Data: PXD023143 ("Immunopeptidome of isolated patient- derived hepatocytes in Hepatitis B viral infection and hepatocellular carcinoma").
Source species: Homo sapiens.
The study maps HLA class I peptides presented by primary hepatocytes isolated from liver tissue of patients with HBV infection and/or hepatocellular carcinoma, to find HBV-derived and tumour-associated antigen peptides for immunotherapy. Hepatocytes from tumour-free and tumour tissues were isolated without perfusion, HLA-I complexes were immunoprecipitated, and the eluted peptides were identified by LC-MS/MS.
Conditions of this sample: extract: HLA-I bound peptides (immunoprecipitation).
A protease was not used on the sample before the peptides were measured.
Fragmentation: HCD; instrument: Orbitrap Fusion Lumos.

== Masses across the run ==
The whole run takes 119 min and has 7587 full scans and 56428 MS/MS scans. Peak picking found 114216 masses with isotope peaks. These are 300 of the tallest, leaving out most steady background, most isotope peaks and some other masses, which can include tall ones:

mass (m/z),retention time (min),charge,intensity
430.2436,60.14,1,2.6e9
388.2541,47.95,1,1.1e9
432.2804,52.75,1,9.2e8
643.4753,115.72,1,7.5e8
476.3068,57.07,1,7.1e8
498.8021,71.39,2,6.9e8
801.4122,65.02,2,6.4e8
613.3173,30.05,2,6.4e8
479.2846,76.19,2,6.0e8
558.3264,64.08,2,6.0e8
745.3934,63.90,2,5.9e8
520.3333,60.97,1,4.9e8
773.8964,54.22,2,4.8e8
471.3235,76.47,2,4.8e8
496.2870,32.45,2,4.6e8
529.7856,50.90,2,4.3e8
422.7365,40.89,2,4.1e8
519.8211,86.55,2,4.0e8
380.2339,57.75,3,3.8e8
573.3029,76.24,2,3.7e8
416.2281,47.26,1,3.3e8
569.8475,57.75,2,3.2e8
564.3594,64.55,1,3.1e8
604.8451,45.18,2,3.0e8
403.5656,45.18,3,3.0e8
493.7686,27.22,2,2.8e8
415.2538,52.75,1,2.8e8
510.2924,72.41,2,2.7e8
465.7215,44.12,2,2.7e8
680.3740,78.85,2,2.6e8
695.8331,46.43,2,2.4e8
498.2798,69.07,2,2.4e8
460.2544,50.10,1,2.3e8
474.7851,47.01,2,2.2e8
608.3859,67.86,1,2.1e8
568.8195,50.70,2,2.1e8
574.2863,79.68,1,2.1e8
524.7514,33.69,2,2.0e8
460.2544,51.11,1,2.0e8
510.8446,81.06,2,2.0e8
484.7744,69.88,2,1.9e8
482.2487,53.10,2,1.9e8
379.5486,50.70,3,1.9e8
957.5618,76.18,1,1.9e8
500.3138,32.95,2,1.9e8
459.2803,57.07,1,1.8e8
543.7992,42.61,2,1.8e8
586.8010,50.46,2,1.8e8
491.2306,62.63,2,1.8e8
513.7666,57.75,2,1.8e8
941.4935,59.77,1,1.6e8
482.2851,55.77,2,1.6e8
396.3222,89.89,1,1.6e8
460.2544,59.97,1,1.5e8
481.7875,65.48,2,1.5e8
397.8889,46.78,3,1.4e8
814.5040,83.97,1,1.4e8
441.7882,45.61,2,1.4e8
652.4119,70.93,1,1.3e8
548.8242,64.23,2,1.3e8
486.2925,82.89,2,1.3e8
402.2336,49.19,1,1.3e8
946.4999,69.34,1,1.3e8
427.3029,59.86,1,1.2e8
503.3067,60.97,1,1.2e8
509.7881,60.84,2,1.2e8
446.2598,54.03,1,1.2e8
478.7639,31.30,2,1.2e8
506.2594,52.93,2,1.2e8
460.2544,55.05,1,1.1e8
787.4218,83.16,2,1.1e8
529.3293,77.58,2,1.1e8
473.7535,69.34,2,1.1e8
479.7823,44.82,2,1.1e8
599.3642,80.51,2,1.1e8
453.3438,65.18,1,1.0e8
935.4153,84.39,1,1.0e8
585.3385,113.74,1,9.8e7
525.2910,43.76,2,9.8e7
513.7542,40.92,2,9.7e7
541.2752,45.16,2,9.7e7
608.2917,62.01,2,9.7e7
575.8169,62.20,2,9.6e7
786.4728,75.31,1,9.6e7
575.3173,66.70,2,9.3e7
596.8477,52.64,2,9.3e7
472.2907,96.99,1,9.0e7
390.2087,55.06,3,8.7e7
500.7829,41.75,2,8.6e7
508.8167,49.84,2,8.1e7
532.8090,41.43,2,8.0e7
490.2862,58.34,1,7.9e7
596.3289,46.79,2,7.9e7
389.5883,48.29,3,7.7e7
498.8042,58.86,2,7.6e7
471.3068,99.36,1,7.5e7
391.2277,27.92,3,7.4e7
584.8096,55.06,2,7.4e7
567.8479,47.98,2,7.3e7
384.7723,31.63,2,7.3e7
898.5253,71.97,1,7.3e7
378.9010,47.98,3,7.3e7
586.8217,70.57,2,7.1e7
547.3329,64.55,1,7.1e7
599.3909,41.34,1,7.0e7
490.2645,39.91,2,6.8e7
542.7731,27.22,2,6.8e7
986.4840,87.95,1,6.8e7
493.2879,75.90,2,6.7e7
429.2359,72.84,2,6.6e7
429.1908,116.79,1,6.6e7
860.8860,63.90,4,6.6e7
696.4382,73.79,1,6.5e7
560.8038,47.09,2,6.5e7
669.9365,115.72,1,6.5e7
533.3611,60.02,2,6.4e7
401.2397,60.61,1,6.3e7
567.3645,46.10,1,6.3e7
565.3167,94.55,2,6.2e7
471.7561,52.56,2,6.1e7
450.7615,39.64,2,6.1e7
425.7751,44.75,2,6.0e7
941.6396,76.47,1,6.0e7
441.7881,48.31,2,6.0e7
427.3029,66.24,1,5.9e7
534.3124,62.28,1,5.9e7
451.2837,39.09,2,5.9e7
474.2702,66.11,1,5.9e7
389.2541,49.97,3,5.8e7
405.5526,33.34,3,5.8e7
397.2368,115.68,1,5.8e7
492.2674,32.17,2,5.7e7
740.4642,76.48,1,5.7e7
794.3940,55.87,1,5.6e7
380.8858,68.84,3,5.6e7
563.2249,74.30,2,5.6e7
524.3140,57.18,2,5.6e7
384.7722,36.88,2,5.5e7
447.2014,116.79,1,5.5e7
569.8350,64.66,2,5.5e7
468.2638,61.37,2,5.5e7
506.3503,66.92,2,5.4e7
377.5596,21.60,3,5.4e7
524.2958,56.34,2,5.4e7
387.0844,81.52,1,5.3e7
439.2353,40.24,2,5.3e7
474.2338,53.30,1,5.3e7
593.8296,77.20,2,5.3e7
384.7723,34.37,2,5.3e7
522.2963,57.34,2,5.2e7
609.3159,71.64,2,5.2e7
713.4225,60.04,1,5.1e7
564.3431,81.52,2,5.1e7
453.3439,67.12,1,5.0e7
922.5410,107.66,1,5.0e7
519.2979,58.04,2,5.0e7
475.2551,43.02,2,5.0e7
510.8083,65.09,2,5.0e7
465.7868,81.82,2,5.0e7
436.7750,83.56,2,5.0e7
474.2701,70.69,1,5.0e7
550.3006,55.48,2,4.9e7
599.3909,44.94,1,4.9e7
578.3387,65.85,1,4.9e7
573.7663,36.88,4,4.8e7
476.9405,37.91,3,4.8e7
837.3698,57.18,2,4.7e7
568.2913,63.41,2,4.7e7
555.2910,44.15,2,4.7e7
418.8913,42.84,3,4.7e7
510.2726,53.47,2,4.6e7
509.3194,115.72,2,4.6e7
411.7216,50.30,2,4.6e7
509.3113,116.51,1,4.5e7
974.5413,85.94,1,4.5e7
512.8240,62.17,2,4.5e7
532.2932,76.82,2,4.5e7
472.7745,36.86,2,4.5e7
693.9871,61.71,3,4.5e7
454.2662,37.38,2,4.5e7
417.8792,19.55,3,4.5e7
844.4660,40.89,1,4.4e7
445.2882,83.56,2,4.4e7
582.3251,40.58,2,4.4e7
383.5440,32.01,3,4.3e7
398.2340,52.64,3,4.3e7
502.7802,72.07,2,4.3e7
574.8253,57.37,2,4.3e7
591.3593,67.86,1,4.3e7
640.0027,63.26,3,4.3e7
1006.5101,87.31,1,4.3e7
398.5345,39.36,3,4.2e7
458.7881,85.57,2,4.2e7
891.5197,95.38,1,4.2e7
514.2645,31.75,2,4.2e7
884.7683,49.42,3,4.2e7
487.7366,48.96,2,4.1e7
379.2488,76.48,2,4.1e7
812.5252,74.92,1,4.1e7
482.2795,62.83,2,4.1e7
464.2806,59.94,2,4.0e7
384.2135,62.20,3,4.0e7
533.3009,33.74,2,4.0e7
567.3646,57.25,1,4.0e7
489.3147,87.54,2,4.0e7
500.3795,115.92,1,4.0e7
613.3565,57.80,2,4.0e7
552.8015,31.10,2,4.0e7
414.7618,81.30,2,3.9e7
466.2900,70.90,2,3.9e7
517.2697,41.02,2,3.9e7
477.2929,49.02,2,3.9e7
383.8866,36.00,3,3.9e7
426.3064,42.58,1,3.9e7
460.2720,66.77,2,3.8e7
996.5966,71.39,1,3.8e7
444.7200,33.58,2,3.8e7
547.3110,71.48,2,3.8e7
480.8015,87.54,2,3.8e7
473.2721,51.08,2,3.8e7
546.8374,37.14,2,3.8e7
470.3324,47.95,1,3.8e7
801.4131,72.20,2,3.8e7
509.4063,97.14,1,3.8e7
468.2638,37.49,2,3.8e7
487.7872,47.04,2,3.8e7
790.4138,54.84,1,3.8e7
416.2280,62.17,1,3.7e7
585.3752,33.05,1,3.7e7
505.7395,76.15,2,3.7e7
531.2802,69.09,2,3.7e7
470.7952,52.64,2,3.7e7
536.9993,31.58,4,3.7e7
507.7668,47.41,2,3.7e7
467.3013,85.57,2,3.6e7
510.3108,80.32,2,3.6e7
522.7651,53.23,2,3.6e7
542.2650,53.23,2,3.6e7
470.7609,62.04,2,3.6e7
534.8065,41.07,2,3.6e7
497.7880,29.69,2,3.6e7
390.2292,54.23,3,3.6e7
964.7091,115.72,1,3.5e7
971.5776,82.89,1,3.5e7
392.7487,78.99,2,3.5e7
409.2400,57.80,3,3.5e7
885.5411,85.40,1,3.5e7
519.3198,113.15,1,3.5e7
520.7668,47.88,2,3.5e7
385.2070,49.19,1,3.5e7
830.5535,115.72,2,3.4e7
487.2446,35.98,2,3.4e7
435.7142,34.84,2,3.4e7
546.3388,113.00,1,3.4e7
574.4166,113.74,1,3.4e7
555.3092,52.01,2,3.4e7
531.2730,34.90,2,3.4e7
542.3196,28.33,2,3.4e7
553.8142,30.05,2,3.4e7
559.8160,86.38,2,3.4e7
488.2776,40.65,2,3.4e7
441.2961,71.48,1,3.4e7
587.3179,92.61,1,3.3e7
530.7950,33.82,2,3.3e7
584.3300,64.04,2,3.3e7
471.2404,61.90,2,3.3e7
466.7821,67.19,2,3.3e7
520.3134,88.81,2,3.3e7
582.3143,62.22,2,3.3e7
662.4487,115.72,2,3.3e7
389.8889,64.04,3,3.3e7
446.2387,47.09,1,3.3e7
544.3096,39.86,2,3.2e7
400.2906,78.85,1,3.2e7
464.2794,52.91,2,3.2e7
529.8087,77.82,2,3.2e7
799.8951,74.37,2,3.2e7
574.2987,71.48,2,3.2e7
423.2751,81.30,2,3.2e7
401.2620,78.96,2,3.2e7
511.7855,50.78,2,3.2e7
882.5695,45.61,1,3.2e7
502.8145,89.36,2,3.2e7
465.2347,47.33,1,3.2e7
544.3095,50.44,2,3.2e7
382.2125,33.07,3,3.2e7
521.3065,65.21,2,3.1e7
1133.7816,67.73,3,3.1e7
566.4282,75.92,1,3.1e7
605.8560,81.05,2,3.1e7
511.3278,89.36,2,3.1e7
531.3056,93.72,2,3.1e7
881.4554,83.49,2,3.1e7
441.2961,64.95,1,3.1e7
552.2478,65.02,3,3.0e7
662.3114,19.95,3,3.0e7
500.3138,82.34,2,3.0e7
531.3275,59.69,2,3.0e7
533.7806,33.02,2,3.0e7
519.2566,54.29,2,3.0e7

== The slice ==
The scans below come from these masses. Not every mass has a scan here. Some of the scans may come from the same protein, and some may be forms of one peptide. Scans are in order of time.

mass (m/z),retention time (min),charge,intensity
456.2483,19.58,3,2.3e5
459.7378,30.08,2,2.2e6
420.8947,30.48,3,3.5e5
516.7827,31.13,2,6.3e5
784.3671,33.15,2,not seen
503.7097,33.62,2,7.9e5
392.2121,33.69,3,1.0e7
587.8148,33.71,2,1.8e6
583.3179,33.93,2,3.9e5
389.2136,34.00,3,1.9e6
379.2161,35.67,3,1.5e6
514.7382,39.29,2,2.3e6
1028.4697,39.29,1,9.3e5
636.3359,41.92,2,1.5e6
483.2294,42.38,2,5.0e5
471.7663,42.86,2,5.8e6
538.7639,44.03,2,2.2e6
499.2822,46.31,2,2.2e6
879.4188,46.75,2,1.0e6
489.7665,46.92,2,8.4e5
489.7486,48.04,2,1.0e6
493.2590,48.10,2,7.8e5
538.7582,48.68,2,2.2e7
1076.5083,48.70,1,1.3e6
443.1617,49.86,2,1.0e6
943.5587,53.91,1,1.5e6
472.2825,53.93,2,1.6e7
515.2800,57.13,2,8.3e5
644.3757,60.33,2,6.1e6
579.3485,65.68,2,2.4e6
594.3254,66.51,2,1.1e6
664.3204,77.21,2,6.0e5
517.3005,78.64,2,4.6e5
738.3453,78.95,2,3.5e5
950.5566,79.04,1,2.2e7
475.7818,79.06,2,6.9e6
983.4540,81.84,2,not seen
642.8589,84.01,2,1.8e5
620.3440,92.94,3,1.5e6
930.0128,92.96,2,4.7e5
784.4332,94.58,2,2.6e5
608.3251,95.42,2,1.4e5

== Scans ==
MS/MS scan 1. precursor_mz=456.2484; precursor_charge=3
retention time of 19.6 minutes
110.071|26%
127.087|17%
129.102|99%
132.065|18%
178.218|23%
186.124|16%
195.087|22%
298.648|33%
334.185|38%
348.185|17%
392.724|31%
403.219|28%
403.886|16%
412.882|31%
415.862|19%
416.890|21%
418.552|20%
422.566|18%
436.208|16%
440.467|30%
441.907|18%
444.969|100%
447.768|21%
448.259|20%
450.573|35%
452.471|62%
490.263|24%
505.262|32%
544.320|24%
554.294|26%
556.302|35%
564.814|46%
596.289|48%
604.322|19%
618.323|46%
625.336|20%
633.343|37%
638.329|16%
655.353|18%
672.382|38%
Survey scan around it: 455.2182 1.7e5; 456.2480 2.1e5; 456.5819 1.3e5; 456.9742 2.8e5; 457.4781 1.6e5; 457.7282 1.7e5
Assignment: THRSNVQRQQI
Confidence: almost certain, 99%
From: Annexin A6 (ANXA6, P08133)
What each peak is: Imm-H = 110.071 | b5^2 = 298.648 | b6^2 = 348.185 | y10^3 = 422.566 | precursor-NH3^3 = 450.573 | b8^2 = 490.263 | y4 = 544.320 | b9^2 = 554.294 | y9-NH3^2 = 556.302 | y9^2 = 564.814 | b5 = 596.289 | b10^2 = 618.323 | y10^2 = 633.343 | y5-NH3 = 655.353 | y5 = 672.382

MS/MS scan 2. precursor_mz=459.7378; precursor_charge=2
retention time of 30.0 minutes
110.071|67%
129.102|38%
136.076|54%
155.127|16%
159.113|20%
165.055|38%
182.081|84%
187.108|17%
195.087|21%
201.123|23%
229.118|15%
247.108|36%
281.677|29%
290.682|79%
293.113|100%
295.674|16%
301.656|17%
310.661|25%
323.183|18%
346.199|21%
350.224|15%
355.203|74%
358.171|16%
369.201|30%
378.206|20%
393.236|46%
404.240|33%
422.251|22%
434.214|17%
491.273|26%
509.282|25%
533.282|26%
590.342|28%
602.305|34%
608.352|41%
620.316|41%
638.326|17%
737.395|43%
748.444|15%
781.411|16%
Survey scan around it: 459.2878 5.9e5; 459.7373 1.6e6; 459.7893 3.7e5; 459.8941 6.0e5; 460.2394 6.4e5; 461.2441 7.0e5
Assignment: HGKVSVEY
Confidence: almost certain, 99%
From: Ribosomal RNA small subunit methyltransferase NEP1 (EMG1, Q92979)
What each peak is: Imm-H = 110.071 | Imm-Y = 136.076 | int. VS-CO = 159.113 | y1 = 182.081 | int. VS = 187.108 | b2 = 195.087 | int. VE-CO = 201.123 | int. VE = 229.118 | y2-H2O = 293.113 | b6-H2O^2 = 295.674 | b3 = 323.183 | b7^2 = 369.201 | b4-H2O = 404.240 | b4 = 422.251 | b5-H2O = 491.273 | b5 = 509.282 | b6-H2O = 590.342 | b6 = 608.352 | b7 = 737.395 | y7 = 781.411

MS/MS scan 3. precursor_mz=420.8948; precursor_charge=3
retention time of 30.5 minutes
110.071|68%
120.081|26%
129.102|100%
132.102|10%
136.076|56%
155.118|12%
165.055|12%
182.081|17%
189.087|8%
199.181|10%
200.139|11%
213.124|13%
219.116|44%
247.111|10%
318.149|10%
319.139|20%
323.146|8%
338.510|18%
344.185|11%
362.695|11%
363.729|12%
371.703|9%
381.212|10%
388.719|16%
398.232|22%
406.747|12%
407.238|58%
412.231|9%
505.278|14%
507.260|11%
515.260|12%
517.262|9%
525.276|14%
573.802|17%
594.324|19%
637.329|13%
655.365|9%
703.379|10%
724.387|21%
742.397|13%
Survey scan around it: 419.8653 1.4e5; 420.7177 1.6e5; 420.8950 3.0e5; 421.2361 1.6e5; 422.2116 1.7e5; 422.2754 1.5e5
Assignment: KELEHVGQHAL
Confidence: highly likely, 85%
From: Zinc finger protein basonuclin-1 (BNC1, Q01954)
What each peak is: Imm-H = 110.071 | y1 = 132.102 | y7^2 = 381.212 | y5 = 525.276 | b5 = 637.329

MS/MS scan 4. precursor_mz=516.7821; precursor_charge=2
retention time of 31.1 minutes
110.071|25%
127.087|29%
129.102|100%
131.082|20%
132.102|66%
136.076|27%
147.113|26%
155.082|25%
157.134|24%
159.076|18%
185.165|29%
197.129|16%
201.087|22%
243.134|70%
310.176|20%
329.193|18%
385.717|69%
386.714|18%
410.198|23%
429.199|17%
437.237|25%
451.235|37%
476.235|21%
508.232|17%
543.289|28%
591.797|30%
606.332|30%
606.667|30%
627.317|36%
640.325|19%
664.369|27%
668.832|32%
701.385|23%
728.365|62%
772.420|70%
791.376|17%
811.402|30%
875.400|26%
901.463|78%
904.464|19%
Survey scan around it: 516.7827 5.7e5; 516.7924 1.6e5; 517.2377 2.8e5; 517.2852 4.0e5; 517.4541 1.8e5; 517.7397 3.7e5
Assignment: KLKDSEAEL
Confidence: almost certain, 99%
From: Septin-7 (SEPTIN7, Q16181)
What each peak is: y1 = 132.102 | y2-H2O = 243.134 | b7^2 = 386.714 | b8^2 = 451.235 | b6 = 701.385 | b7 = 772.420 | y7 = 791.376 | b8 = 901.463 | y8 = 904.464

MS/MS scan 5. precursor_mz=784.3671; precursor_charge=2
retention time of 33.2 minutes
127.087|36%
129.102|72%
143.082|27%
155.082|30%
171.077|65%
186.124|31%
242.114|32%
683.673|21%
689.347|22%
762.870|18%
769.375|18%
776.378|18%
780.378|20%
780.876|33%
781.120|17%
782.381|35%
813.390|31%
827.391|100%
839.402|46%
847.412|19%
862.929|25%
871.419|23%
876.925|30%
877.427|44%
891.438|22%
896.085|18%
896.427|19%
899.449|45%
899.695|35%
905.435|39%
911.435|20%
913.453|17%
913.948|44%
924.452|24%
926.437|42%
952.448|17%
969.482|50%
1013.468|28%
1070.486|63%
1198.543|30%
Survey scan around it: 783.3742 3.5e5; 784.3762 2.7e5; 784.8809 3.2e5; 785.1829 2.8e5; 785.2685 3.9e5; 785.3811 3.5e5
Assignment: not identified

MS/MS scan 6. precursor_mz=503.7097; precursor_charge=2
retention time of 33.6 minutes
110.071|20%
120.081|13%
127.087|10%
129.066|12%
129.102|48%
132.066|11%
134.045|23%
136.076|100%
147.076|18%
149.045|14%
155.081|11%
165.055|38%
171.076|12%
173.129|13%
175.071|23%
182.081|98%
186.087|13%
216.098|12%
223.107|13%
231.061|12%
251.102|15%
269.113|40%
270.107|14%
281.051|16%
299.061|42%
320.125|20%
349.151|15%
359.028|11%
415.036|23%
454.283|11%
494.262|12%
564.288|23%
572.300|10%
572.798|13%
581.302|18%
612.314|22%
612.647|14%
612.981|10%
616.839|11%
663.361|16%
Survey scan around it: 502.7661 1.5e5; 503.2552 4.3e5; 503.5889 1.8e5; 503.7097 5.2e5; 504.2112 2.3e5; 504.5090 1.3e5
Assignment: SSYGQQSSY
Confidence: highly likely, 85%
Close rivals: SQSGYSQSY, less likely, 5%
Different peptides fit this precursor.
From: RNA-binding protein EWS (EWSR1, Q01844) (or a close relative)
What each peak is, assuming the first: Imm-Y = 136.076 | a2 = 147.076 | b2 = 175.071 | y1 = 182.081 | y2-H2O = 251.102 | y2 = 269.113 | b3-H2O = 320.125 | int. YGQ = 349.151

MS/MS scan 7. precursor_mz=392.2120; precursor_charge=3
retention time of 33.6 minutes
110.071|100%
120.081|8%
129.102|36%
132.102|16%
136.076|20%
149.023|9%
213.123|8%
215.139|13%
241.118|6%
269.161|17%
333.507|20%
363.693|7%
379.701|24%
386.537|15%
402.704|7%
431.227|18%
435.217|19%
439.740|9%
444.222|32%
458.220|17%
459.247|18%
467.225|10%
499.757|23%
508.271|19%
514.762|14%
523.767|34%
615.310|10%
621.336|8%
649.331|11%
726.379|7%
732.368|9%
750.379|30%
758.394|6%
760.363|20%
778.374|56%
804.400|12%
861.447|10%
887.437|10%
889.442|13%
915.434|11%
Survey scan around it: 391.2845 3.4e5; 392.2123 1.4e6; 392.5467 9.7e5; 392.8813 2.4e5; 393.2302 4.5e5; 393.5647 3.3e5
Assignment: KELERSYHL
Confidence: almost certain, 99%
From: Sterile alpha motif domain-containing protein 9-like (SAMD9L, Q8IVG5)
What each peak is: Imm-H = 110.071 | y1 = 132.102 | Imm-Y = 136.076 | b2-NH3 = 241.118 | y2 = 269.161 | b6-NH3^2 = 363.693 | precursor-NH3^3 = 386.537 | y6^2 = 402.704 | y7^2 = 459.247 | y8-H2O^2 = 514.762 | y8^2 = 523.767 | b6-NH3 = 726.379 | y6 = 804.400 | b7-NH3 = 889.442

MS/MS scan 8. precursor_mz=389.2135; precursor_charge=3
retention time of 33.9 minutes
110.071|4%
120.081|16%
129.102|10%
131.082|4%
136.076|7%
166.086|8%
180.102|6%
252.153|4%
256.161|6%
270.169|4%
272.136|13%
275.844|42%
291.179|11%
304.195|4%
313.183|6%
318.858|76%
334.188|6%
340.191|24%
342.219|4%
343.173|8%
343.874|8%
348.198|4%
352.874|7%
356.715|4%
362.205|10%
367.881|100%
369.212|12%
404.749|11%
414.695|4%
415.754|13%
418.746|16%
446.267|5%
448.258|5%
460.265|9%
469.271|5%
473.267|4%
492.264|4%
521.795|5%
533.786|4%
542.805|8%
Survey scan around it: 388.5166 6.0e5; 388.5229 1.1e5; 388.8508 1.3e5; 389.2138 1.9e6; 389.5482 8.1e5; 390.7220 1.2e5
Assignment: RDAVRRVM(ox)F
Confidence: highly likely, 90%
From: RNA-binding protein 6 (RBM6, P78332)
What each peak is: Imm-F = 120.081 | y1 = 166.086 | b2 = 272.136 | b3 = 343.173 | precursor-CH4SO^3 = 367.881 | b6-NH3^2 = 369.212 | b7-NH3^2 = 418.746 | b8-NH3^2 = 492.264

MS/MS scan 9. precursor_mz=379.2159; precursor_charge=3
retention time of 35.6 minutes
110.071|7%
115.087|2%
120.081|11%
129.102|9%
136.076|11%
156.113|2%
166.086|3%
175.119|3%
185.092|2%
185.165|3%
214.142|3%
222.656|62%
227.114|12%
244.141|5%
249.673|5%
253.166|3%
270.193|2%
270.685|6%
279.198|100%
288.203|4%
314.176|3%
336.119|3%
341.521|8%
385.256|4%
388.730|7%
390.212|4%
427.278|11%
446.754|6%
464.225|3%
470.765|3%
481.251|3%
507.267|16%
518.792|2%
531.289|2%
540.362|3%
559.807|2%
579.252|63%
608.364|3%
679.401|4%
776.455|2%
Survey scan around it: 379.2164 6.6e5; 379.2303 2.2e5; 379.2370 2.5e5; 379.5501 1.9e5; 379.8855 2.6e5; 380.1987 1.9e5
Assignment: SRYGDIRRL
Confidence: almost certain, 99%
From: U11/U12 small nuclear ribonucleoprotein 35 kDa protein (SNRNP35, Q16560)
What each peak is: Imm-Y = 136.076 | y3-NH3^2 = 214.142 | y3^2 = 222.656 | b2-NH3 = 227.114 | b2 = 244.141 | y2-H2O = 270.193 | y4-NH3^2 = 270.685 | y4^2 = 279.198 | y2 = 288.203 | int. YGD = 336.119 | y3-NH3 = 427.278 | y7^2 = 446.754 | b4 = 464.225 | y4-NH3 = 540.362 | b5 = 579.252

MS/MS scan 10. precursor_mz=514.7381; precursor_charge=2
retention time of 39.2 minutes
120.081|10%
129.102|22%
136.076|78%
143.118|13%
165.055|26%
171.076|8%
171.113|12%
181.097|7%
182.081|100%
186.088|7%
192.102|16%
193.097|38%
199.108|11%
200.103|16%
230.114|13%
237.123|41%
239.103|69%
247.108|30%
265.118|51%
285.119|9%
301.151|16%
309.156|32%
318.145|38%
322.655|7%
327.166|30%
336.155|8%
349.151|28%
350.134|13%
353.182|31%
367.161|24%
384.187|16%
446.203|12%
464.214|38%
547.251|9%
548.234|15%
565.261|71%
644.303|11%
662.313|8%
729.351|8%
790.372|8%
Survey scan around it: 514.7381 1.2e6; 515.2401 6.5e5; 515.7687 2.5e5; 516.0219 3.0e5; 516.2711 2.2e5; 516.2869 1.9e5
Assignment: YTAQPTQGY
Confidence: almost certain, 99%
From: RNA-binding protein EWS (EWSR1, Q01844)
What each peak is: Imm-Y = 136.076 | int. PT-CO = 171.113 | int. PT-H2O = 181.097 | y1 = 182.081 | int. QG = 186.088 | int. PT = 199.108 | int. AQ = 200.103 | int. TQ = 230.114 | a2 = 237.123 | y2 = 239.103 | b2-H2O = 247.108 | b2 = 265.118 | int. TAQ = 301.151 | int. QPT-H2O = 309.156 | b3-H2O = 318.145 | int. QPT = 327.166 | b3 = 336.155 | y3-H2O = 349.151 | y3-NH3 = 350.134 | y3 = 367.161 | int. PTQG = 384.187 | b4-H2O = 446.203 | b4 = 464.214 | y5-H2O = 547.251 | y5-NH3 = 548.234 | y5 = 565.261 | b6-H2O = 644.303 | b6 = 662.313 | b7 = 790.372

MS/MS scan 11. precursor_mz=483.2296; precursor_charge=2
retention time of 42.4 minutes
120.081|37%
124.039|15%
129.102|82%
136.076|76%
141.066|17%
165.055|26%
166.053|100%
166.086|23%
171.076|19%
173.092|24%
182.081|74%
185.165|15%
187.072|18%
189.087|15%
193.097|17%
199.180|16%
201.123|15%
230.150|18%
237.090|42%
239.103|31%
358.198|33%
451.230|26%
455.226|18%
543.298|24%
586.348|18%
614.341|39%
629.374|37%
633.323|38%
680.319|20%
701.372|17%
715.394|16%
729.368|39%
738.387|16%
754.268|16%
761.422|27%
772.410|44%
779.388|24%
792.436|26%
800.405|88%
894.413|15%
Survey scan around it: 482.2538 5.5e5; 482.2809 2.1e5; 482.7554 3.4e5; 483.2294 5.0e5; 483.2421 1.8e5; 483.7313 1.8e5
Assignment: ADVRTWAM(ox)
Confidence: almost certain, 99%
From: MHC class II transactivator (CIITA, P33076)
What each peak is: y1 = 166.053 | y2-CH4SO = 173.092 | b2 = 187.072 | y2 = 237.090 | precursor-CH4SO^2 = 451.230 | y5 = 680.319 | a6 = 701.372 | b6 = 729.368 | a7 = 772.410 | y6 = 779.388 | b7 = 800.405 | y7 = 894.413

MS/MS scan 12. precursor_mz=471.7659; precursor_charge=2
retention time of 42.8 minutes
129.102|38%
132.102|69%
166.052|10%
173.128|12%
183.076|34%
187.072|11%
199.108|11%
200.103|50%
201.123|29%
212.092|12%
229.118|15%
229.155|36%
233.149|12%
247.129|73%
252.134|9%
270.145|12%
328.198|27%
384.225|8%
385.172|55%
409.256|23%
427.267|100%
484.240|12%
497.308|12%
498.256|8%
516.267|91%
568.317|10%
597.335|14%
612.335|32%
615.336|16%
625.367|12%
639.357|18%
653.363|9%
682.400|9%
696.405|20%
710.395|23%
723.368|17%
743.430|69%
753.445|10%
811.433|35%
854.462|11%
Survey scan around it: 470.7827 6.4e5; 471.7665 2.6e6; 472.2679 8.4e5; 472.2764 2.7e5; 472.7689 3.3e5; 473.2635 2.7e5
Assignment: AQKVPTADL
Confidence: almost certain, 99%
From: Vitamin D-binding protein (GC, P02774)
What each peak is: y1 = 132.102 | b2-NH3 = 183.076 | int. AD = 187.072 | int. PT = 199.108 | b2 = 200.103 | y2-H2O = 229.118 | y2 = 247.129 | int. PTA-H2O = 252.134 | int. PTA = 270.145 | b3 = 328.198 | int. PTAD = 385.172 | b4-H2O = 409.256 | b4 = 427.267 | y5-H2O = 498.256 | y5 = 516.267 | y6 = 615.336 | b6 = 625.367 | b7 = 696.405 | y7 = 743.430 | b8 = 811.433 | y8-NH3 = 854.462

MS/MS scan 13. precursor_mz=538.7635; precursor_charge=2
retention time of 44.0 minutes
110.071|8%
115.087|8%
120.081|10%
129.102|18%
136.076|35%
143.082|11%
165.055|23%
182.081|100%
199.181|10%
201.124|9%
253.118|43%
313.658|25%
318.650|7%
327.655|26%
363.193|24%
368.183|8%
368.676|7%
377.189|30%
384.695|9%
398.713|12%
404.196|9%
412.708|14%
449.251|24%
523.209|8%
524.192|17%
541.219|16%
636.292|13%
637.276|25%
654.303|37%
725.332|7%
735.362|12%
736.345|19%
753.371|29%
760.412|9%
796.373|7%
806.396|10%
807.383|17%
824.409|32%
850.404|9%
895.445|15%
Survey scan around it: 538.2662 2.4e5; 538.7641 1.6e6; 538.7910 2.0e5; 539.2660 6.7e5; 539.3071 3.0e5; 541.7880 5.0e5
Assignment: QM(ox)HQLVAAY
Confidence: almost certain, 99%
From: Annexin A6 (ANXA6, P08133)
What each peak is: Imm-H = 110.071 | int. AA-CO = 115.087 | Imm-Y = 136.076 | int. AA = 143.082 | y1 = 182.081 | y2 = 253.118 | b5-H2O^2 = 318.650 | b5^2 = 327.655 | b6-H2O^2 = 368.183 | b6-NH3^2 = 368.676 | b6^2 = 377.189 | b7-NH3^2 = 404.196 | b7^2 = 412.708 | b4-H2O = 523.209 | b4-NH3 = 524.192 | b4 = 541.219 | b5-H2O = 636.292 | b5-NH3 = 637.276 | b5 = 654.303 | b6-H2O = 735.362 | b6-NH3 = 736.345 | b6 = 753.371 | b7-CH4SO = 760.412 | b7-H2O = 806.396 | b7-NH3 = 807.383 | b7 = 824.409 | b8 = 895.445

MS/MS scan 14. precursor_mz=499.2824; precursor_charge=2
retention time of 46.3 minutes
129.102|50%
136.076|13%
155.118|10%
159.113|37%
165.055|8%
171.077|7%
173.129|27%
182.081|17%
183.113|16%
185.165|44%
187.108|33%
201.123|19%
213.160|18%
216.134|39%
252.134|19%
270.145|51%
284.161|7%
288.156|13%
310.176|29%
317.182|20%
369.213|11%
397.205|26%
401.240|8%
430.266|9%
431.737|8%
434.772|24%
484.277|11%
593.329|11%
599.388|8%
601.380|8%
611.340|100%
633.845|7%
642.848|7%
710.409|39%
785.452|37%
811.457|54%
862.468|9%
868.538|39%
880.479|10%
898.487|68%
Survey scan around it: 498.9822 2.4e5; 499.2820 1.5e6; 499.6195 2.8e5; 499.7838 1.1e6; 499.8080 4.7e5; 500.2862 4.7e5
Assignment: VSTVLTSKY
Confidence: almost certain, 99%
From: Hemoglobin subunit alpha (HBA1, P69905) (or a close relative)
What each peak is: Imm-Y = 136.076 | a2 = 159.113 | int. TV-CO = 173.129 | y1 = 182.081 | int. TV-H2O = 183.113 | int. VL-CO = 185.165 | b2 = 187.108 | int. TV = 201.123 | int. VL = 213.160 | int. SK = 216.134 | b3-H2O = 270.145 | b3 = 288.156 | y2 = 310.176 | int. TSK = 317.182 | b4-H2O = 369.213 | y3 = 397.205 | int. STVL = 401.240 | int. LTSK = 430.266 | y5-H2O = 593.329 | y5 = 611.340 | y6 = 710.409 | y7 = 811.457 | y8-H2O = 880.479 | y8 = 898.487

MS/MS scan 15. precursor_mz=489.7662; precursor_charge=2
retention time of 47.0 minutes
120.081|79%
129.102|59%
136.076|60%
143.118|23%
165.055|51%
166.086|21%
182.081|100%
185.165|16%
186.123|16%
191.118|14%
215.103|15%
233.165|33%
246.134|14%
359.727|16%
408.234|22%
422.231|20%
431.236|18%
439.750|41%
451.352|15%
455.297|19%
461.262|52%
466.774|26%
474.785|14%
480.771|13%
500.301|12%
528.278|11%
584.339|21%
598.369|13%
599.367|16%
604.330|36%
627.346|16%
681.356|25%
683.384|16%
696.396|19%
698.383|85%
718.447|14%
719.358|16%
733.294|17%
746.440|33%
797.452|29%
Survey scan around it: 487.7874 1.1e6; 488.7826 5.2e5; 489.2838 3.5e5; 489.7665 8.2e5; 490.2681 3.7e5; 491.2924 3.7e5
Assignment: GLKGVENVY
Confidence: highly likely, 90%
Close rivals: KVQVNEVY, less likely, 10%
Different peptides fit this precursor.
From: Vacuolar protein sorting-associated protein 45 (VPS45, Q9NRW7)
What each peak is, assuming the first: Imm-Y = 136.076 | a2 = 143.118 | y1 = 182.081 | b5 = 455.297 | b6 = 584.339 | b7-NH3 = 681.356 | b7 = 698.383 | b8 = 797.452

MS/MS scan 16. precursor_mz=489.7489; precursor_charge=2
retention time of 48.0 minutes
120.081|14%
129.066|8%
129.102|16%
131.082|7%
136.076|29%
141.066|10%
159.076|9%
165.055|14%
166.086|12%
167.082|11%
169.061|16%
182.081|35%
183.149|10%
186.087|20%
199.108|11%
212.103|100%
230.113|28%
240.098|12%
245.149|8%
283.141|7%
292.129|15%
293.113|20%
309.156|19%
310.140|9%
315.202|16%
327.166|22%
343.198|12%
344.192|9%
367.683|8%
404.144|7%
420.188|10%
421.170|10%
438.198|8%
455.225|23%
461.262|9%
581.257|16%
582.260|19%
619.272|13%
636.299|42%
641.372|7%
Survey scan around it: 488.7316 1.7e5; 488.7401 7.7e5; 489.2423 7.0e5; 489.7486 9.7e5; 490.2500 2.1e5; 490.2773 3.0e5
Assignment: ASALPTQQY
Confidence: almost certain, 99%
From: Proline-rich AKT1 substrate 1 (AKT1S1, Q96B36)
What each peak is: a2 = 131.082 | Imm-Y = 136.076 | b2-H2O = 141.066 | b2 = 159.076 | y1 = 182.081 | int. PT = 199.108 | b3-H2O = 212.103 | b3 = 230.113 | y2-H2O = 292.129 | y2-NH3 = 293.113 | int. PTQ-H2O = 309.156 | y2 = 310.140 | a4 = 315.202 | int. PTQ = 327.166 | b4 = 343.198 | y3-H2O = 420.188 | y3-NH3 = 421.170 | y3 = 438.198 | int. PTQQ = 455.225 | y5-NH3 = 619.272 | y5 = 636.299

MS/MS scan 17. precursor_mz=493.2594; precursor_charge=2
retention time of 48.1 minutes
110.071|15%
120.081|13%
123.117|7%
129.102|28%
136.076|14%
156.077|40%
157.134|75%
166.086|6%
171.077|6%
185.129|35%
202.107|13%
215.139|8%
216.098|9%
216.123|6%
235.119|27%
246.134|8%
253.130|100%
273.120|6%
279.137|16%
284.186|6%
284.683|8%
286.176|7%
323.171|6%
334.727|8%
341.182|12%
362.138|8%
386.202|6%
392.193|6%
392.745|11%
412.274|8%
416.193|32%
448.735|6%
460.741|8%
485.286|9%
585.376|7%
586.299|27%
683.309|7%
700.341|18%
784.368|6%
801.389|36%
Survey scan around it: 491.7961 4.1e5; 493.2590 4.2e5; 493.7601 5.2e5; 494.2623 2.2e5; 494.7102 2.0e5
Assignment: ALTNGIYPH
Confidence: almost certain, 99%
From: Large ribosomal subunit protein eL6 (RPL6, Q02878)
What each peak is: Imm-H = 110.071 | Imm-Y = 136.076 | y1 = 156.077 | a2 = 157.134 | b2 = 185.129 | int. LT = 215.139 | int. TN = 216.098 | y2-H2O = 235.119 | y2 = 253.130 | int. TNG = 273.120 | b3 = 286.176 | int. LTNG = 386.202 | y7-H2O^2 = 392.193 | y3 = 416.193 | y8-H2O^2 = 448.735 | y5 = 586.299 | y6-NH3 = 683.309 | y6 = 700.341 | y7-NH3 = 784.368 | y7 = 801.389

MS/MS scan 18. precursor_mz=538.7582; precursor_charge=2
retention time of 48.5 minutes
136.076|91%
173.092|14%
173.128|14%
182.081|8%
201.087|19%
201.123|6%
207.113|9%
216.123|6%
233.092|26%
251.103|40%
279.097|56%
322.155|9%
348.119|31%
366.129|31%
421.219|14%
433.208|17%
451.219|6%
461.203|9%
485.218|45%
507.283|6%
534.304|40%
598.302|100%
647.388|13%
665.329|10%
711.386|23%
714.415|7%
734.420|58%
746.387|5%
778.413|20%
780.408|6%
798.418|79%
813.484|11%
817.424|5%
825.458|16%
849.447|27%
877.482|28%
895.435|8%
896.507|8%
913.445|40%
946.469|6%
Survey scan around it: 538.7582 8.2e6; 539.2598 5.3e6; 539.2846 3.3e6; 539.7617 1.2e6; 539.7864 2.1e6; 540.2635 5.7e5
Assignment: YDSIIYRM(ox)
Confidence: almost certain, 99%
From: Renin receptor (ATP6AP2, O75787)
What each peak is: Imm-Y = 136.076 | int. SI-CO = 173.128 | int. SI = 201.123 | a2 = 251.103 | b2 = 279.097 | y2 = 322.155 | b3-H2O = 348.119 | b3 = 366.129 | y3-CH4SO = 421.219 | b4-H2O = 461.203 | y3 = 485.218 | y4-CH4SO = 534.304 | y4 = 598.302 | y5-CH4SO = 647.388 | y5 = 711.386 | y6-CH4SO = 734.420 | y6-H2O = 780.408 | y6 = 798.418 | y7-CH4SO = 849.447 | y7-H2O = 895.435 | y7 = 913.445

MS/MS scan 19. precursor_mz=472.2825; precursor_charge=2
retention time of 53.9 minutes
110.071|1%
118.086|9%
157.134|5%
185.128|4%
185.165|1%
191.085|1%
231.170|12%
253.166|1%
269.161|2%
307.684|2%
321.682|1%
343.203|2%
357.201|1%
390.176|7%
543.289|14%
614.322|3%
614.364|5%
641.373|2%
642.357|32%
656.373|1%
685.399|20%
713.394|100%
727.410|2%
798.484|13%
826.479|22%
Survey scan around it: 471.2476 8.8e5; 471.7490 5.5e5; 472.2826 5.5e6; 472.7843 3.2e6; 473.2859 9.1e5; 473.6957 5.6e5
Assignment: IRSDAVALV
Confidence: almost certain, 99%
From: Peroxisomal acyl-coenzyme A oxidase 1 (ACOX1, Q15067)
What each peak is: y1 = 118.086 | int. AL-CO = 157.134 | int. AL = 185.128 | y2 = 231.170 | b2-NH3 = 253.166 | b6^2 = 321.682 | b7^2 = 357.201 | b5 = 543.289 | a6 = 614.364 | b6 = 642.357 | a7 = 685.399 | b7 = 713.394 | a8 = 798.484 | b8 = 826.479

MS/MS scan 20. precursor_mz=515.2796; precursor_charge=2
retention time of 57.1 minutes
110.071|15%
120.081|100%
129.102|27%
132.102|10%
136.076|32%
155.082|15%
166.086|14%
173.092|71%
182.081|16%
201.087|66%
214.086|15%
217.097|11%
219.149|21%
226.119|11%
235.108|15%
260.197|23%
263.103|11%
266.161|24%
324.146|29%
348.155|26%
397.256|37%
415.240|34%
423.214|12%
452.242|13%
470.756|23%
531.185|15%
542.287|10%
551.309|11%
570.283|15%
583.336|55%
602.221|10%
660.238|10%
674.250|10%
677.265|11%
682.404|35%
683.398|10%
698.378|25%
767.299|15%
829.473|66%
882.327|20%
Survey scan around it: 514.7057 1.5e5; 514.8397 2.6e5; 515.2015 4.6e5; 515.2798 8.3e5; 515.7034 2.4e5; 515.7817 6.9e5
Assignment: AEFVWHKL
Confidence: almost certain, 99%
From: Sorting nexin-4 (SNX4, O95219)
What each peak is: Imm-H = 110.071 | Imm-F = 120.081 | y1 = 132.102 | a2 = 173.092 | b2 = 201.087 | y2 = 260.197 | int. HK = 266.161 | int. WH = 324.146 | b3 = 348.155 | y3 = 397.256 | y6^2 = 415.240 | int. VWH = 423.214 | int. WHK = 452.242 | y7-H2O^2 = 470.756 | int. VWHK = 551.309 | int. FVWH = 570.283 | y4 = 583.336 | y5 = 682.404 | y6 = 829.473

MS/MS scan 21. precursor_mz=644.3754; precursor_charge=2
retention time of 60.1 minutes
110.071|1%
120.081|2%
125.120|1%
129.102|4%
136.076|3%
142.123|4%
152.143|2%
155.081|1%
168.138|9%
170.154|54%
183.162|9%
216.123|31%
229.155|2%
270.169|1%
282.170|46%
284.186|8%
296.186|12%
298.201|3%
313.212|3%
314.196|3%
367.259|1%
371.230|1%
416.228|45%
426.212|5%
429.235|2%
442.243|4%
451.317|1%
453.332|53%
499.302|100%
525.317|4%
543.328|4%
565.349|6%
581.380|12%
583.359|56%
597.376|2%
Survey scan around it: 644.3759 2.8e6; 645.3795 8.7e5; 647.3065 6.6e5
Assignment: no peptide assigned

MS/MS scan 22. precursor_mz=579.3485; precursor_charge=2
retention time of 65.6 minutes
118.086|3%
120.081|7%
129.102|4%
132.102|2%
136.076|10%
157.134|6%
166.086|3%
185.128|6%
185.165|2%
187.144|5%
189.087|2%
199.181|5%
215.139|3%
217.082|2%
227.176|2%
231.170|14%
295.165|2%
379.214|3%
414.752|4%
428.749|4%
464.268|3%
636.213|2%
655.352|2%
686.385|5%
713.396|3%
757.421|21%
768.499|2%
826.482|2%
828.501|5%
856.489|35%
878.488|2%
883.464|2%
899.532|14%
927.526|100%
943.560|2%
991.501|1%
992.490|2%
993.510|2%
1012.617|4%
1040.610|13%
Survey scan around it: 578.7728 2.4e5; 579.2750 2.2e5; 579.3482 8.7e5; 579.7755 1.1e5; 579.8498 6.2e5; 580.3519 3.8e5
Compared with scan 19, the neutral mass is about 214.13 Da heavier. The peaks in common include that scan's y1 and y2. Moved by the same mass, divided by the ion's charge: scan 19's b5 to 757.421 (b7 here), b6 to 856.489 (b8 here), b6^2 to 428.749 (b8^2 here), b7 to 927.526 (b9 here), b7^2 to 464.268 (b9^2 here).
Assignment: TLIRSDAVALV
Confidence: almost certain, 99%
From: Peroxisomal acyl-coenzyme A oxidase 1 (ACOX1, Q15067)
What each peak is: y1 = 118.086 | int. AL-CO = 157.134 | int. AL = 185.128 | a2 = 187.144 | int. LI-CO = 199.181 | b2 = 215.139 | int. LI = 227.176 | y2 = 231.170 | b7^2 = 379.214 | b8^2 = 428.749 | b9^2 = 464.268 | b6 = 686.385 | b7 = 757.421 | b8 = 856.489 | a9 = 899.532 | b9 = 927.526 | y9 = 943.560 | a10 = 1012.617 | b10 = 1040.610

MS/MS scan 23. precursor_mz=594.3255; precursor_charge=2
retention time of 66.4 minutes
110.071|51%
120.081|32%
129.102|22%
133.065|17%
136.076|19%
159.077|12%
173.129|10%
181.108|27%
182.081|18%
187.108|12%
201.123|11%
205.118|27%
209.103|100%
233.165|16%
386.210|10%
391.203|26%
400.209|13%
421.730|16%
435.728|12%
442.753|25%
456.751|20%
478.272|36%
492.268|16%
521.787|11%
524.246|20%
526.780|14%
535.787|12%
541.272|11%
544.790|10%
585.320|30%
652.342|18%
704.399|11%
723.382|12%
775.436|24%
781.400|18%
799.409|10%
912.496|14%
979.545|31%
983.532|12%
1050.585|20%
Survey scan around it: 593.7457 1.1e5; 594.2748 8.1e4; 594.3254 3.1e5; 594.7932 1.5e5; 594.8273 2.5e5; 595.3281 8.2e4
Assignment: HASLDKFLASV
Confidence: almost certain, 99%
From: Hemoglobin subunit alpha (HBA1, P69905) (or a close relative)
What each peak is: Imm-H = 110.071 | Imm-F = 120.081 | int. AS = 159.077 | int. SL-CO = 173.129 | a2 = 181.108 | y2-H2O = 187.108 | int. SL = 201.123 | y2 = 205.118 | b2 = 209.103 | b7^2 = 400.209 | b8^2 = 456.751 | b9^2 = 492.268 | b5 = 524.246 | b10-H2O^2 = 526.780 | b10^2 = 535.787 | precursor-H2O^2 = 585.320 | b6 = 652.342 | b7-H2O = 781.400 | b7 = 799.409 | b8 = 912.496 | y9 = 979.545 | b9 = 983.532 | y10 = 1050.585

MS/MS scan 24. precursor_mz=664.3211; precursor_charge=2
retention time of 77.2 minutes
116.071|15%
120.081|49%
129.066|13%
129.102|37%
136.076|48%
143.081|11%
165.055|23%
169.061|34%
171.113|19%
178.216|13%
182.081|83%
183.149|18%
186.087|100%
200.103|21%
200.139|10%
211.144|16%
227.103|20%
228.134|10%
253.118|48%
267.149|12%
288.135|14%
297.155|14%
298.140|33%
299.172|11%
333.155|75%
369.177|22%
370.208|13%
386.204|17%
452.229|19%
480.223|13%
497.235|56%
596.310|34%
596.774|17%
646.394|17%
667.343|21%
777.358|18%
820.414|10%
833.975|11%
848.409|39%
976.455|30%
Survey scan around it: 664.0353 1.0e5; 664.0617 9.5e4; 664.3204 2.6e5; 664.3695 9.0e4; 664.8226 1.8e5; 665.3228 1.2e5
Assignment: GQFFPEAAQVAY
Confidence: almost certain, 99%
From: Annexin A6 (ANXA6, P08133)
What each peak is: Imm-F = 120.081 | Imm-Y = 136.076 | int. AA = 143.081 | b2-NH3 = 169.061 | int. VA = 171.113 | y1 = 182.081 | b2 = 186.087 | int. AQ = 200.103 | int. QV-CO = 200.139 | int. PE = 227.103 | int. QV = 228.134 | y2 = 253.118 | int. PEA = 298.140 | int. AQV = 299.172 | b3 = 333.155 | int. PEAA = 369.177 | int. AAQV = 370.208 | a4 = 452.229 | b4 = 480.223 | int. PEAAQ = 497.235 | b7 = 777.358 | b9 = 976.455

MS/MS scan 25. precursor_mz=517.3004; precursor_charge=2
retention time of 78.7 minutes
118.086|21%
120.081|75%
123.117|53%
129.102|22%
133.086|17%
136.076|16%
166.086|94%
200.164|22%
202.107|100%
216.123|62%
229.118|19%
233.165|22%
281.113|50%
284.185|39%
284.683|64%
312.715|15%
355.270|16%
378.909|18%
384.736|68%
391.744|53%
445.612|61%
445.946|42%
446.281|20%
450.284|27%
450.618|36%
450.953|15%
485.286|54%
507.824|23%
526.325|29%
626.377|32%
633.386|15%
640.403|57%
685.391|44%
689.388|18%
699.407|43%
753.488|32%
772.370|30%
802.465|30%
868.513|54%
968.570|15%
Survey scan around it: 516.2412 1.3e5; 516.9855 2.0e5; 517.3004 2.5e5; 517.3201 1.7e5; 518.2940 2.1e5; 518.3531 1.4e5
Assignment: KLIEGVLDF
Confidence: almost certain, 99%
From: Carnitine O-acetyltransferase (CRAT, P43155)
What each peak is: Imm-F = 120.081 | y1 = 166.086 | y2 = 281.113 | b3 = 355.270 | b6 = 640.403 | b7 = 753.488 | b8 = 868.513

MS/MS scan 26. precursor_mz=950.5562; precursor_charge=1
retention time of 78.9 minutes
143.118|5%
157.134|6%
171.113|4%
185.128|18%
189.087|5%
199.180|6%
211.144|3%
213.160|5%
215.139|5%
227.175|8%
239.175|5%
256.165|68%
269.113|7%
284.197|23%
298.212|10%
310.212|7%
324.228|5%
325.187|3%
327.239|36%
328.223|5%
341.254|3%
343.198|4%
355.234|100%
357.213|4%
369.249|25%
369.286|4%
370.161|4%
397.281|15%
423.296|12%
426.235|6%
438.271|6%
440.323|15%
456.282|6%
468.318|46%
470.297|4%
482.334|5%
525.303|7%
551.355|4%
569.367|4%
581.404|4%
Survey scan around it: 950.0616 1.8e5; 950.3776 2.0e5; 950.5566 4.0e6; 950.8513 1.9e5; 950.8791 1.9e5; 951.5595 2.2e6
Assignment: ALAVIITSY
Confidence: almost certain, 99%
From: Renin receptor (ATP6AP2, O75787)
What each peak is: int. AV-CO = 143.118 | a2 = 157.134 | int. AV = 171.113 | b2 = 185.128 | int. TS = 189.087 | int. II-CO = 199.180 | int. VI = 213.160 | int. IT = 215.139 | int. II = 227.175 | b3 = 256.165 | y2 = 269.113 | int. LAV = 284.197 | int. IIT-H2O = 310.212 | a4 = 327.239 | int. IIT = 328.223 | b4 = 355.234 | y3 = 370.161 | int. LAVI = 397.281 | a5 = 440.323 | b5 = 468.318 | b6 = 581.404

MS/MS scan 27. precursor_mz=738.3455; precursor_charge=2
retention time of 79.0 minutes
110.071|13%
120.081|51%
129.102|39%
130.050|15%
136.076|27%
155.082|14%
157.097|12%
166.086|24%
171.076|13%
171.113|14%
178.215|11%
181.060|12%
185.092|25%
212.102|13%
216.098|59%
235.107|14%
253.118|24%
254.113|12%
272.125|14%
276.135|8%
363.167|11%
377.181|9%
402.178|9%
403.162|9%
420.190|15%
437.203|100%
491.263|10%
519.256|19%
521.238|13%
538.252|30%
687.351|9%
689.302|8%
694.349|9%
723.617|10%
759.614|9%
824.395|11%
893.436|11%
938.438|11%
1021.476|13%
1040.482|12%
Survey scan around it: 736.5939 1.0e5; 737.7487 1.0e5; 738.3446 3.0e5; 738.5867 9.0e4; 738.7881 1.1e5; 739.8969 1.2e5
Assignment: SQFGVGSFQTPSSF
Confidence: almost certain, 99%
From: Aryl hydrocarbon receptor nuclear translocator (ARNT, P27540)
What each peak is: Imm-F = 120.081 | int. GV-CO = 129.102 | int. GV = 157.097 | y1 = 166.086 | int. PS = 185.092 | b2 = 216.098 | y2-H2O = 235.107 | y2 = 253.118 | int. PSS-H2O = 254.113 | int. PSS = 272.125 | int. QF = 276.135 | b3 = 363.167 | int. FQT = 377.181 | b4-H2O = 402.178 | b4-NH3 = 403.162 | b4 = 420.190 | y4 = 437.203 | a5 = 491.263 | b5 = 519.256 | y5 = 538.252 | b9 = 938.438 | b10-H2O = 1021.476

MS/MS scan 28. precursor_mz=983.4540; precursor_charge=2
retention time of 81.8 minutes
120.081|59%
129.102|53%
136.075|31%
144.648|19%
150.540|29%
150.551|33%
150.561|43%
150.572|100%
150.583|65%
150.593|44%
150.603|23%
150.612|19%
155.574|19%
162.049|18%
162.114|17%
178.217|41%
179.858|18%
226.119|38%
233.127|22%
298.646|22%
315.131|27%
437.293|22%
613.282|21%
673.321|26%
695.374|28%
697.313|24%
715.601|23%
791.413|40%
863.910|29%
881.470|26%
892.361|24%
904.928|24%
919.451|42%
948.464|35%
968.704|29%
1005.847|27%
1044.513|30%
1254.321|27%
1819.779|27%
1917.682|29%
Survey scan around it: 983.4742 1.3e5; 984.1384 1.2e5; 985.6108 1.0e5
Assignment: unassigned

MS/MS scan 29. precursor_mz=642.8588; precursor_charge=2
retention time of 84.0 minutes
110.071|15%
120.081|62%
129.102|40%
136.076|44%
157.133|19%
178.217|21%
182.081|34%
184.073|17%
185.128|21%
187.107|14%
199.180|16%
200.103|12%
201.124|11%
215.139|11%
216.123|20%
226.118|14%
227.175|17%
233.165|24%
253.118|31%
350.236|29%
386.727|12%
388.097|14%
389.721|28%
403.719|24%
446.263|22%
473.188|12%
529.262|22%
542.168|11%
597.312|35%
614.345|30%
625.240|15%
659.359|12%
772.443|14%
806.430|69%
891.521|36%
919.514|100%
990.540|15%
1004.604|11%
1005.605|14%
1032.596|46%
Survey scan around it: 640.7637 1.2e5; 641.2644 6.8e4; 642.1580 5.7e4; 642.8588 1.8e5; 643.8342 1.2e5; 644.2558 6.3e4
Assignment: FQRNLFILAY
Confidence: highly likely, 90%
From: Fatty acid CoA ligase Acsl3 (ACSL3, O95573)
What each peak is: Imm-F = 120.081 | Imm-Y = 136.076 | int. LA-CO = 157.133 | y1 = 182.081 | int. LA = 185.128 | int. IL-CO = 199.180 | int. IL = 227.175 | y2 = 253.118 | b6^2 = 403.719 | b5 = 659.359 | b6 = 806.430 | a7 = 891.521 | b7 = 919.514 | a8 = 1004.604 | a8+i = 1005.605 | b8 = 1032.596

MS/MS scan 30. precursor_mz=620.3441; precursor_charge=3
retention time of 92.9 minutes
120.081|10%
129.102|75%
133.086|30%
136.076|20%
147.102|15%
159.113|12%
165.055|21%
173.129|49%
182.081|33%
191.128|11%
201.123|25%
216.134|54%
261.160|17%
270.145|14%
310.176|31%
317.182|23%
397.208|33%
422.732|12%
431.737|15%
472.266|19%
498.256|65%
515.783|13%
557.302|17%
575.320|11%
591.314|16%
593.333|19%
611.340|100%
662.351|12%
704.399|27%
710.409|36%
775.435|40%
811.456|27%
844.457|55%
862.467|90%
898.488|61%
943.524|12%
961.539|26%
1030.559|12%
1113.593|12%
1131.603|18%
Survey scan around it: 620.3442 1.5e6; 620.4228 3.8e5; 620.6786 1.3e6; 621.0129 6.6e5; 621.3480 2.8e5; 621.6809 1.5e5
Relative to scan 14, this peptide measures about 861.46 Da heavier. Recurring here: that scan's y1, y2, y3, y5, y6, y7 and y8.
Assignment: SLDKFLASVSTVLTSKY
Confidence: almost certain, 99%
From: Hemoglobin subunit alpha (HBA1, P69905) (or a close relative)
What each peak is: Imm-F = 120.081 | Imm-Y = 136.076 | a2 = 173.129 | y1 = 182.081 | b2 = 201.123 | int. SK = 216.134 | int. FL = 261.160 | y2 = 310.176 | int. TSK = 317.182 | y3 = 397.208 | b8-H2O^2 = 422.732 | b8^2 = 431.737 | b9-H2O^2 = 472.266 | y4 = 498.256 | b10-H2O^2 = 515.783 | b5 = 591.314 | y5-H2O = 593.333 | y5 = 611.340 | b6 = 704.399 | y6 = 710.409 | b7 = 775.435 | y7 = 811.456 | b8-H2O = 844.457 | b8 = 862.467 | y8 = 898.488 | b9-H2O = 943.524 | b9 = 961.539 | b10-H2O = 1030.559 | b11-H2O = 1131.603

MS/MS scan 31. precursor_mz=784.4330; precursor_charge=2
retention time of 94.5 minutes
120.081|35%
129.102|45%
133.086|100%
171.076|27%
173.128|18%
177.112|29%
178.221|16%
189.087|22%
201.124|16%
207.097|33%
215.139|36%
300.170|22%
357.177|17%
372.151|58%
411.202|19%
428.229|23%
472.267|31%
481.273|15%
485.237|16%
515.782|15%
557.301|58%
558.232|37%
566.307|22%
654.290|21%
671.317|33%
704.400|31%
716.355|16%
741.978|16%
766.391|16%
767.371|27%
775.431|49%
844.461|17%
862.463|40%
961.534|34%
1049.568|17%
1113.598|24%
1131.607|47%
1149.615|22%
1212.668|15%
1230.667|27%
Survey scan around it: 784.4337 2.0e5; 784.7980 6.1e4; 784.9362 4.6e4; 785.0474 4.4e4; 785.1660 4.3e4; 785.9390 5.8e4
Against scan 30, the neutral mass is about 291.16 Da lighter. The peaks in common include scan 30's b2, b6, b7, b8 and b9. Moved by the same mass: scan 30's y4 to 207.097 (y2 here).
Assignment: SLDKFLASVSTVLTS
Confidence: almost certain, 99%
From: Hemoglobin subunit alpha (HBA1, P69905) (or a close relative)
What each peak is: Imm-F = 120.081 | a2 = 173.128 | y2-H2O = 189.087 | b2 = 201.124 | y2 = 207.097 | int. LT = 215.139 | b9-H2O^2 = 472.267 | b9^2 = 481.273 | b10-H2O^2 = 515.782 | b11-H2O^2 = 566.307 | b6 = 704.400 | b7 = 775.431 | b8-H2O = 844.461 | b8 = 862.463 | b9 = 961.534 | b11-H2O = 1131.607 | b11 = 1149.615 | b12-H2O = 1230.667

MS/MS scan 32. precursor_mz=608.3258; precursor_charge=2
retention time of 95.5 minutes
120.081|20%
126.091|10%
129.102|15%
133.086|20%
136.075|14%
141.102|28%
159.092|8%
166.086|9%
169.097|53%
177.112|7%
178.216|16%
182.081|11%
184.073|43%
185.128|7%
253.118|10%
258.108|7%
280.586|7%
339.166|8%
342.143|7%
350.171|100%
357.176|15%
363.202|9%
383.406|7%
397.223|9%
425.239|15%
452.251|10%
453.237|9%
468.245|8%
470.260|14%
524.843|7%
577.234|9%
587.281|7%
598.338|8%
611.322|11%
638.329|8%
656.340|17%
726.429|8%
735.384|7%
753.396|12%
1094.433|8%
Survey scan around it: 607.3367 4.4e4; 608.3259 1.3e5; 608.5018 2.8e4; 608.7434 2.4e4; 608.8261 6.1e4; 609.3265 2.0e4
Assignment: QEVLWPLPAY
Confidence: almost certain, 99%
From: Dolichol-phosphate mannosyltransferase subunit 3 (DPM3, Q9P2X0)
What each peak is: Imm-Y = 136.075 | int. PA-CO = 141.102 | Imm-W = 159.092 | int. PA = 169.097 | y1 = 182.081 | y2 = 253.118 | b2 = 258.108 | b3-H2O = 339.166 | y3 = 350.171 | b3 = 357.176 | int. LWP = 397.223 | b4-H2O = 452.251 | b4-NH3 = 453.237 | b4 = 470.260 | b5-H2O = 638.329 | b5 = 656.340 | b6-H2O = 735.384 | b6 = 753.396

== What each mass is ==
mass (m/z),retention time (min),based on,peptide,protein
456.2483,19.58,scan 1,THRSNVQRQQI,ANXA6
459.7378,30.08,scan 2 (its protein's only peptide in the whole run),HGKVSVEY,EMG1 (rests on one peptide)
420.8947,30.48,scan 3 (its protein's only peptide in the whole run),KELEHVGQHAL,BNC1 (rests on one peptide)
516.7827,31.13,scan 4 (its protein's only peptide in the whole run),KLKDSEAEL,SEPTIN7 (rests on one peptide)
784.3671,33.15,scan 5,no label,-
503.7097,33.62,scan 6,SSYGQQSSY,EWSR1 (or a close relative)
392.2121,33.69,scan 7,KELERSYHL,SAMD9L
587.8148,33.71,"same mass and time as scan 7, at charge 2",KELERSYHL,SAMD9L
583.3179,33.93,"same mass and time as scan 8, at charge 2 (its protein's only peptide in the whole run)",RDAVRRVM(ox)F,RBM6 (rests on one peptide)
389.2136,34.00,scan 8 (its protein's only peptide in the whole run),RDAVRRVM(ox)F,RBM6 (rests on one peptide)
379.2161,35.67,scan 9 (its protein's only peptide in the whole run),SRYGDIRRL,SNRNP35 (rests on one peptide)
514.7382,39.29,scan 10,YTAQPTQGY,EWSR1
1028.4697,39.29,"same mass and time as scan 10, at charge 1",YTAQPTQGY,EWSR1
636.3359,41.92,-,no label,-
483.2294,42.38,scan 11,ADVRTWAM(ox),CIITA
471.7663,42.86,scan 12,AQKVPTADL,GC
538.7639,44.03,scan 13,QM(ox)HQLVAAY,ANXA6
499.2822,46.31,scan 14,VSTVLTSKY,HBA1 (or a close relative)
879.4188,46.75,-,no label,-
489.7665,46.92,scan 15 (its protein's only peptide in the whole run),GLKGVENVY,VPS45 (rests on one peptide)
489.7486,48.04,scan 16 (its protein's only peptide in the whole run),ASALPTQQY,AKT1S1 (rests on one peptide)
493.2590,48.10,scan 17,ALTNGIYPH,RPL6
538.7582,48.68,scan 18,YDSIIYRM(ox),ATP6AP2
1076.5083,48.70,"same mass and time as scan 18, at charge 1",YDSIIYRM(ox),ATP6AP2
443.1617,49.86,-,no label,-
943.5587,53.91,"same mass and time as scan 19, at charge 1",IRSDAVALV,ACOX1
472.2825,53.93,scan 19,IRSDAVALV,ACOX1
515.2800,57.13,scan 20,AEFVWHKL,SNX4
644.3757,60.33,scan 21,no label,-
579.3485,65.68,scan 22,TLIRSDAVALV,ACOX1
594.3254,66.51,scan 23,HASLDKFLASV,HBA1 (or a close relative)
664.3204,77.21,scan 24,GQFFPEAAQVAY,ANXA6
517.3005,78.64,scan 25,KLIEGVLDF,CRAT
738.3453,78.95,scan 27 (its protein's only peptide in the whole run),SQFGVGSFQTPSSF,ARNT (rests on one peptide)
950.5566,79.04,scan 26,ALAVIITSY,ATP6AP2
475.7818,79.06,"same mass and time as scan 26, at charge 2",ALAVIITSY,ATP6AP2
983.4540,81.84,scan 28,no label,-
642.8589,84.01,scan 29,FQRNLFILAY,ACSL3
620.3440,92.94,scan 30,SLDKFLASVSTVLTSKY,HBA1 (or a close relative)
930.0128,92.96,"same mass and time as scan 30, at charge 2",SLDKFLASVSTVLTSKY,HBA1 (or a close relative)
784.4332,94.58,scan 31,SLDKFLASVSTVLTS,HBA1 (or a close relative)
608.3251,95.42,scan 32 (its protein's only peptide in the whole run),QEVLWPLPAY,DPM3 (rests on one peptide)

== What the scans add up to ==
- Scans 1, 13 and 24: 3 peptides of Annexin A6 (ANXA6, P08133). These scans cover residues 126-134, 329-340 and 391-401 of its 673 residues.
- Scans 6 and 10: 2 peptides of RNA-binding protein EWS (EWSR1, Q01844). These scans cover residues 21-29 and 218-226 of its 656 residues. 1 of the peptides could also come from a close relative.
- Scans 14, 23, 30 and 31: 4 peptides of Hemoglobin subunit alpha (HBA1, P69905). These scans cover residues 123-141 of its 142 residues.
- Scans 18 and 26: 2 peptides of Renin receptor (ATP6AP2, O75787). These scans cover residues 318-326 and 335-342 of its 350 residues.
- Scans 19 and 22: 2 peptides of Peroxisomal acyl-coenzyme A oxidase 1 (ACOX1, Q15067). These scans cover residues 597-607 of its 660 residues.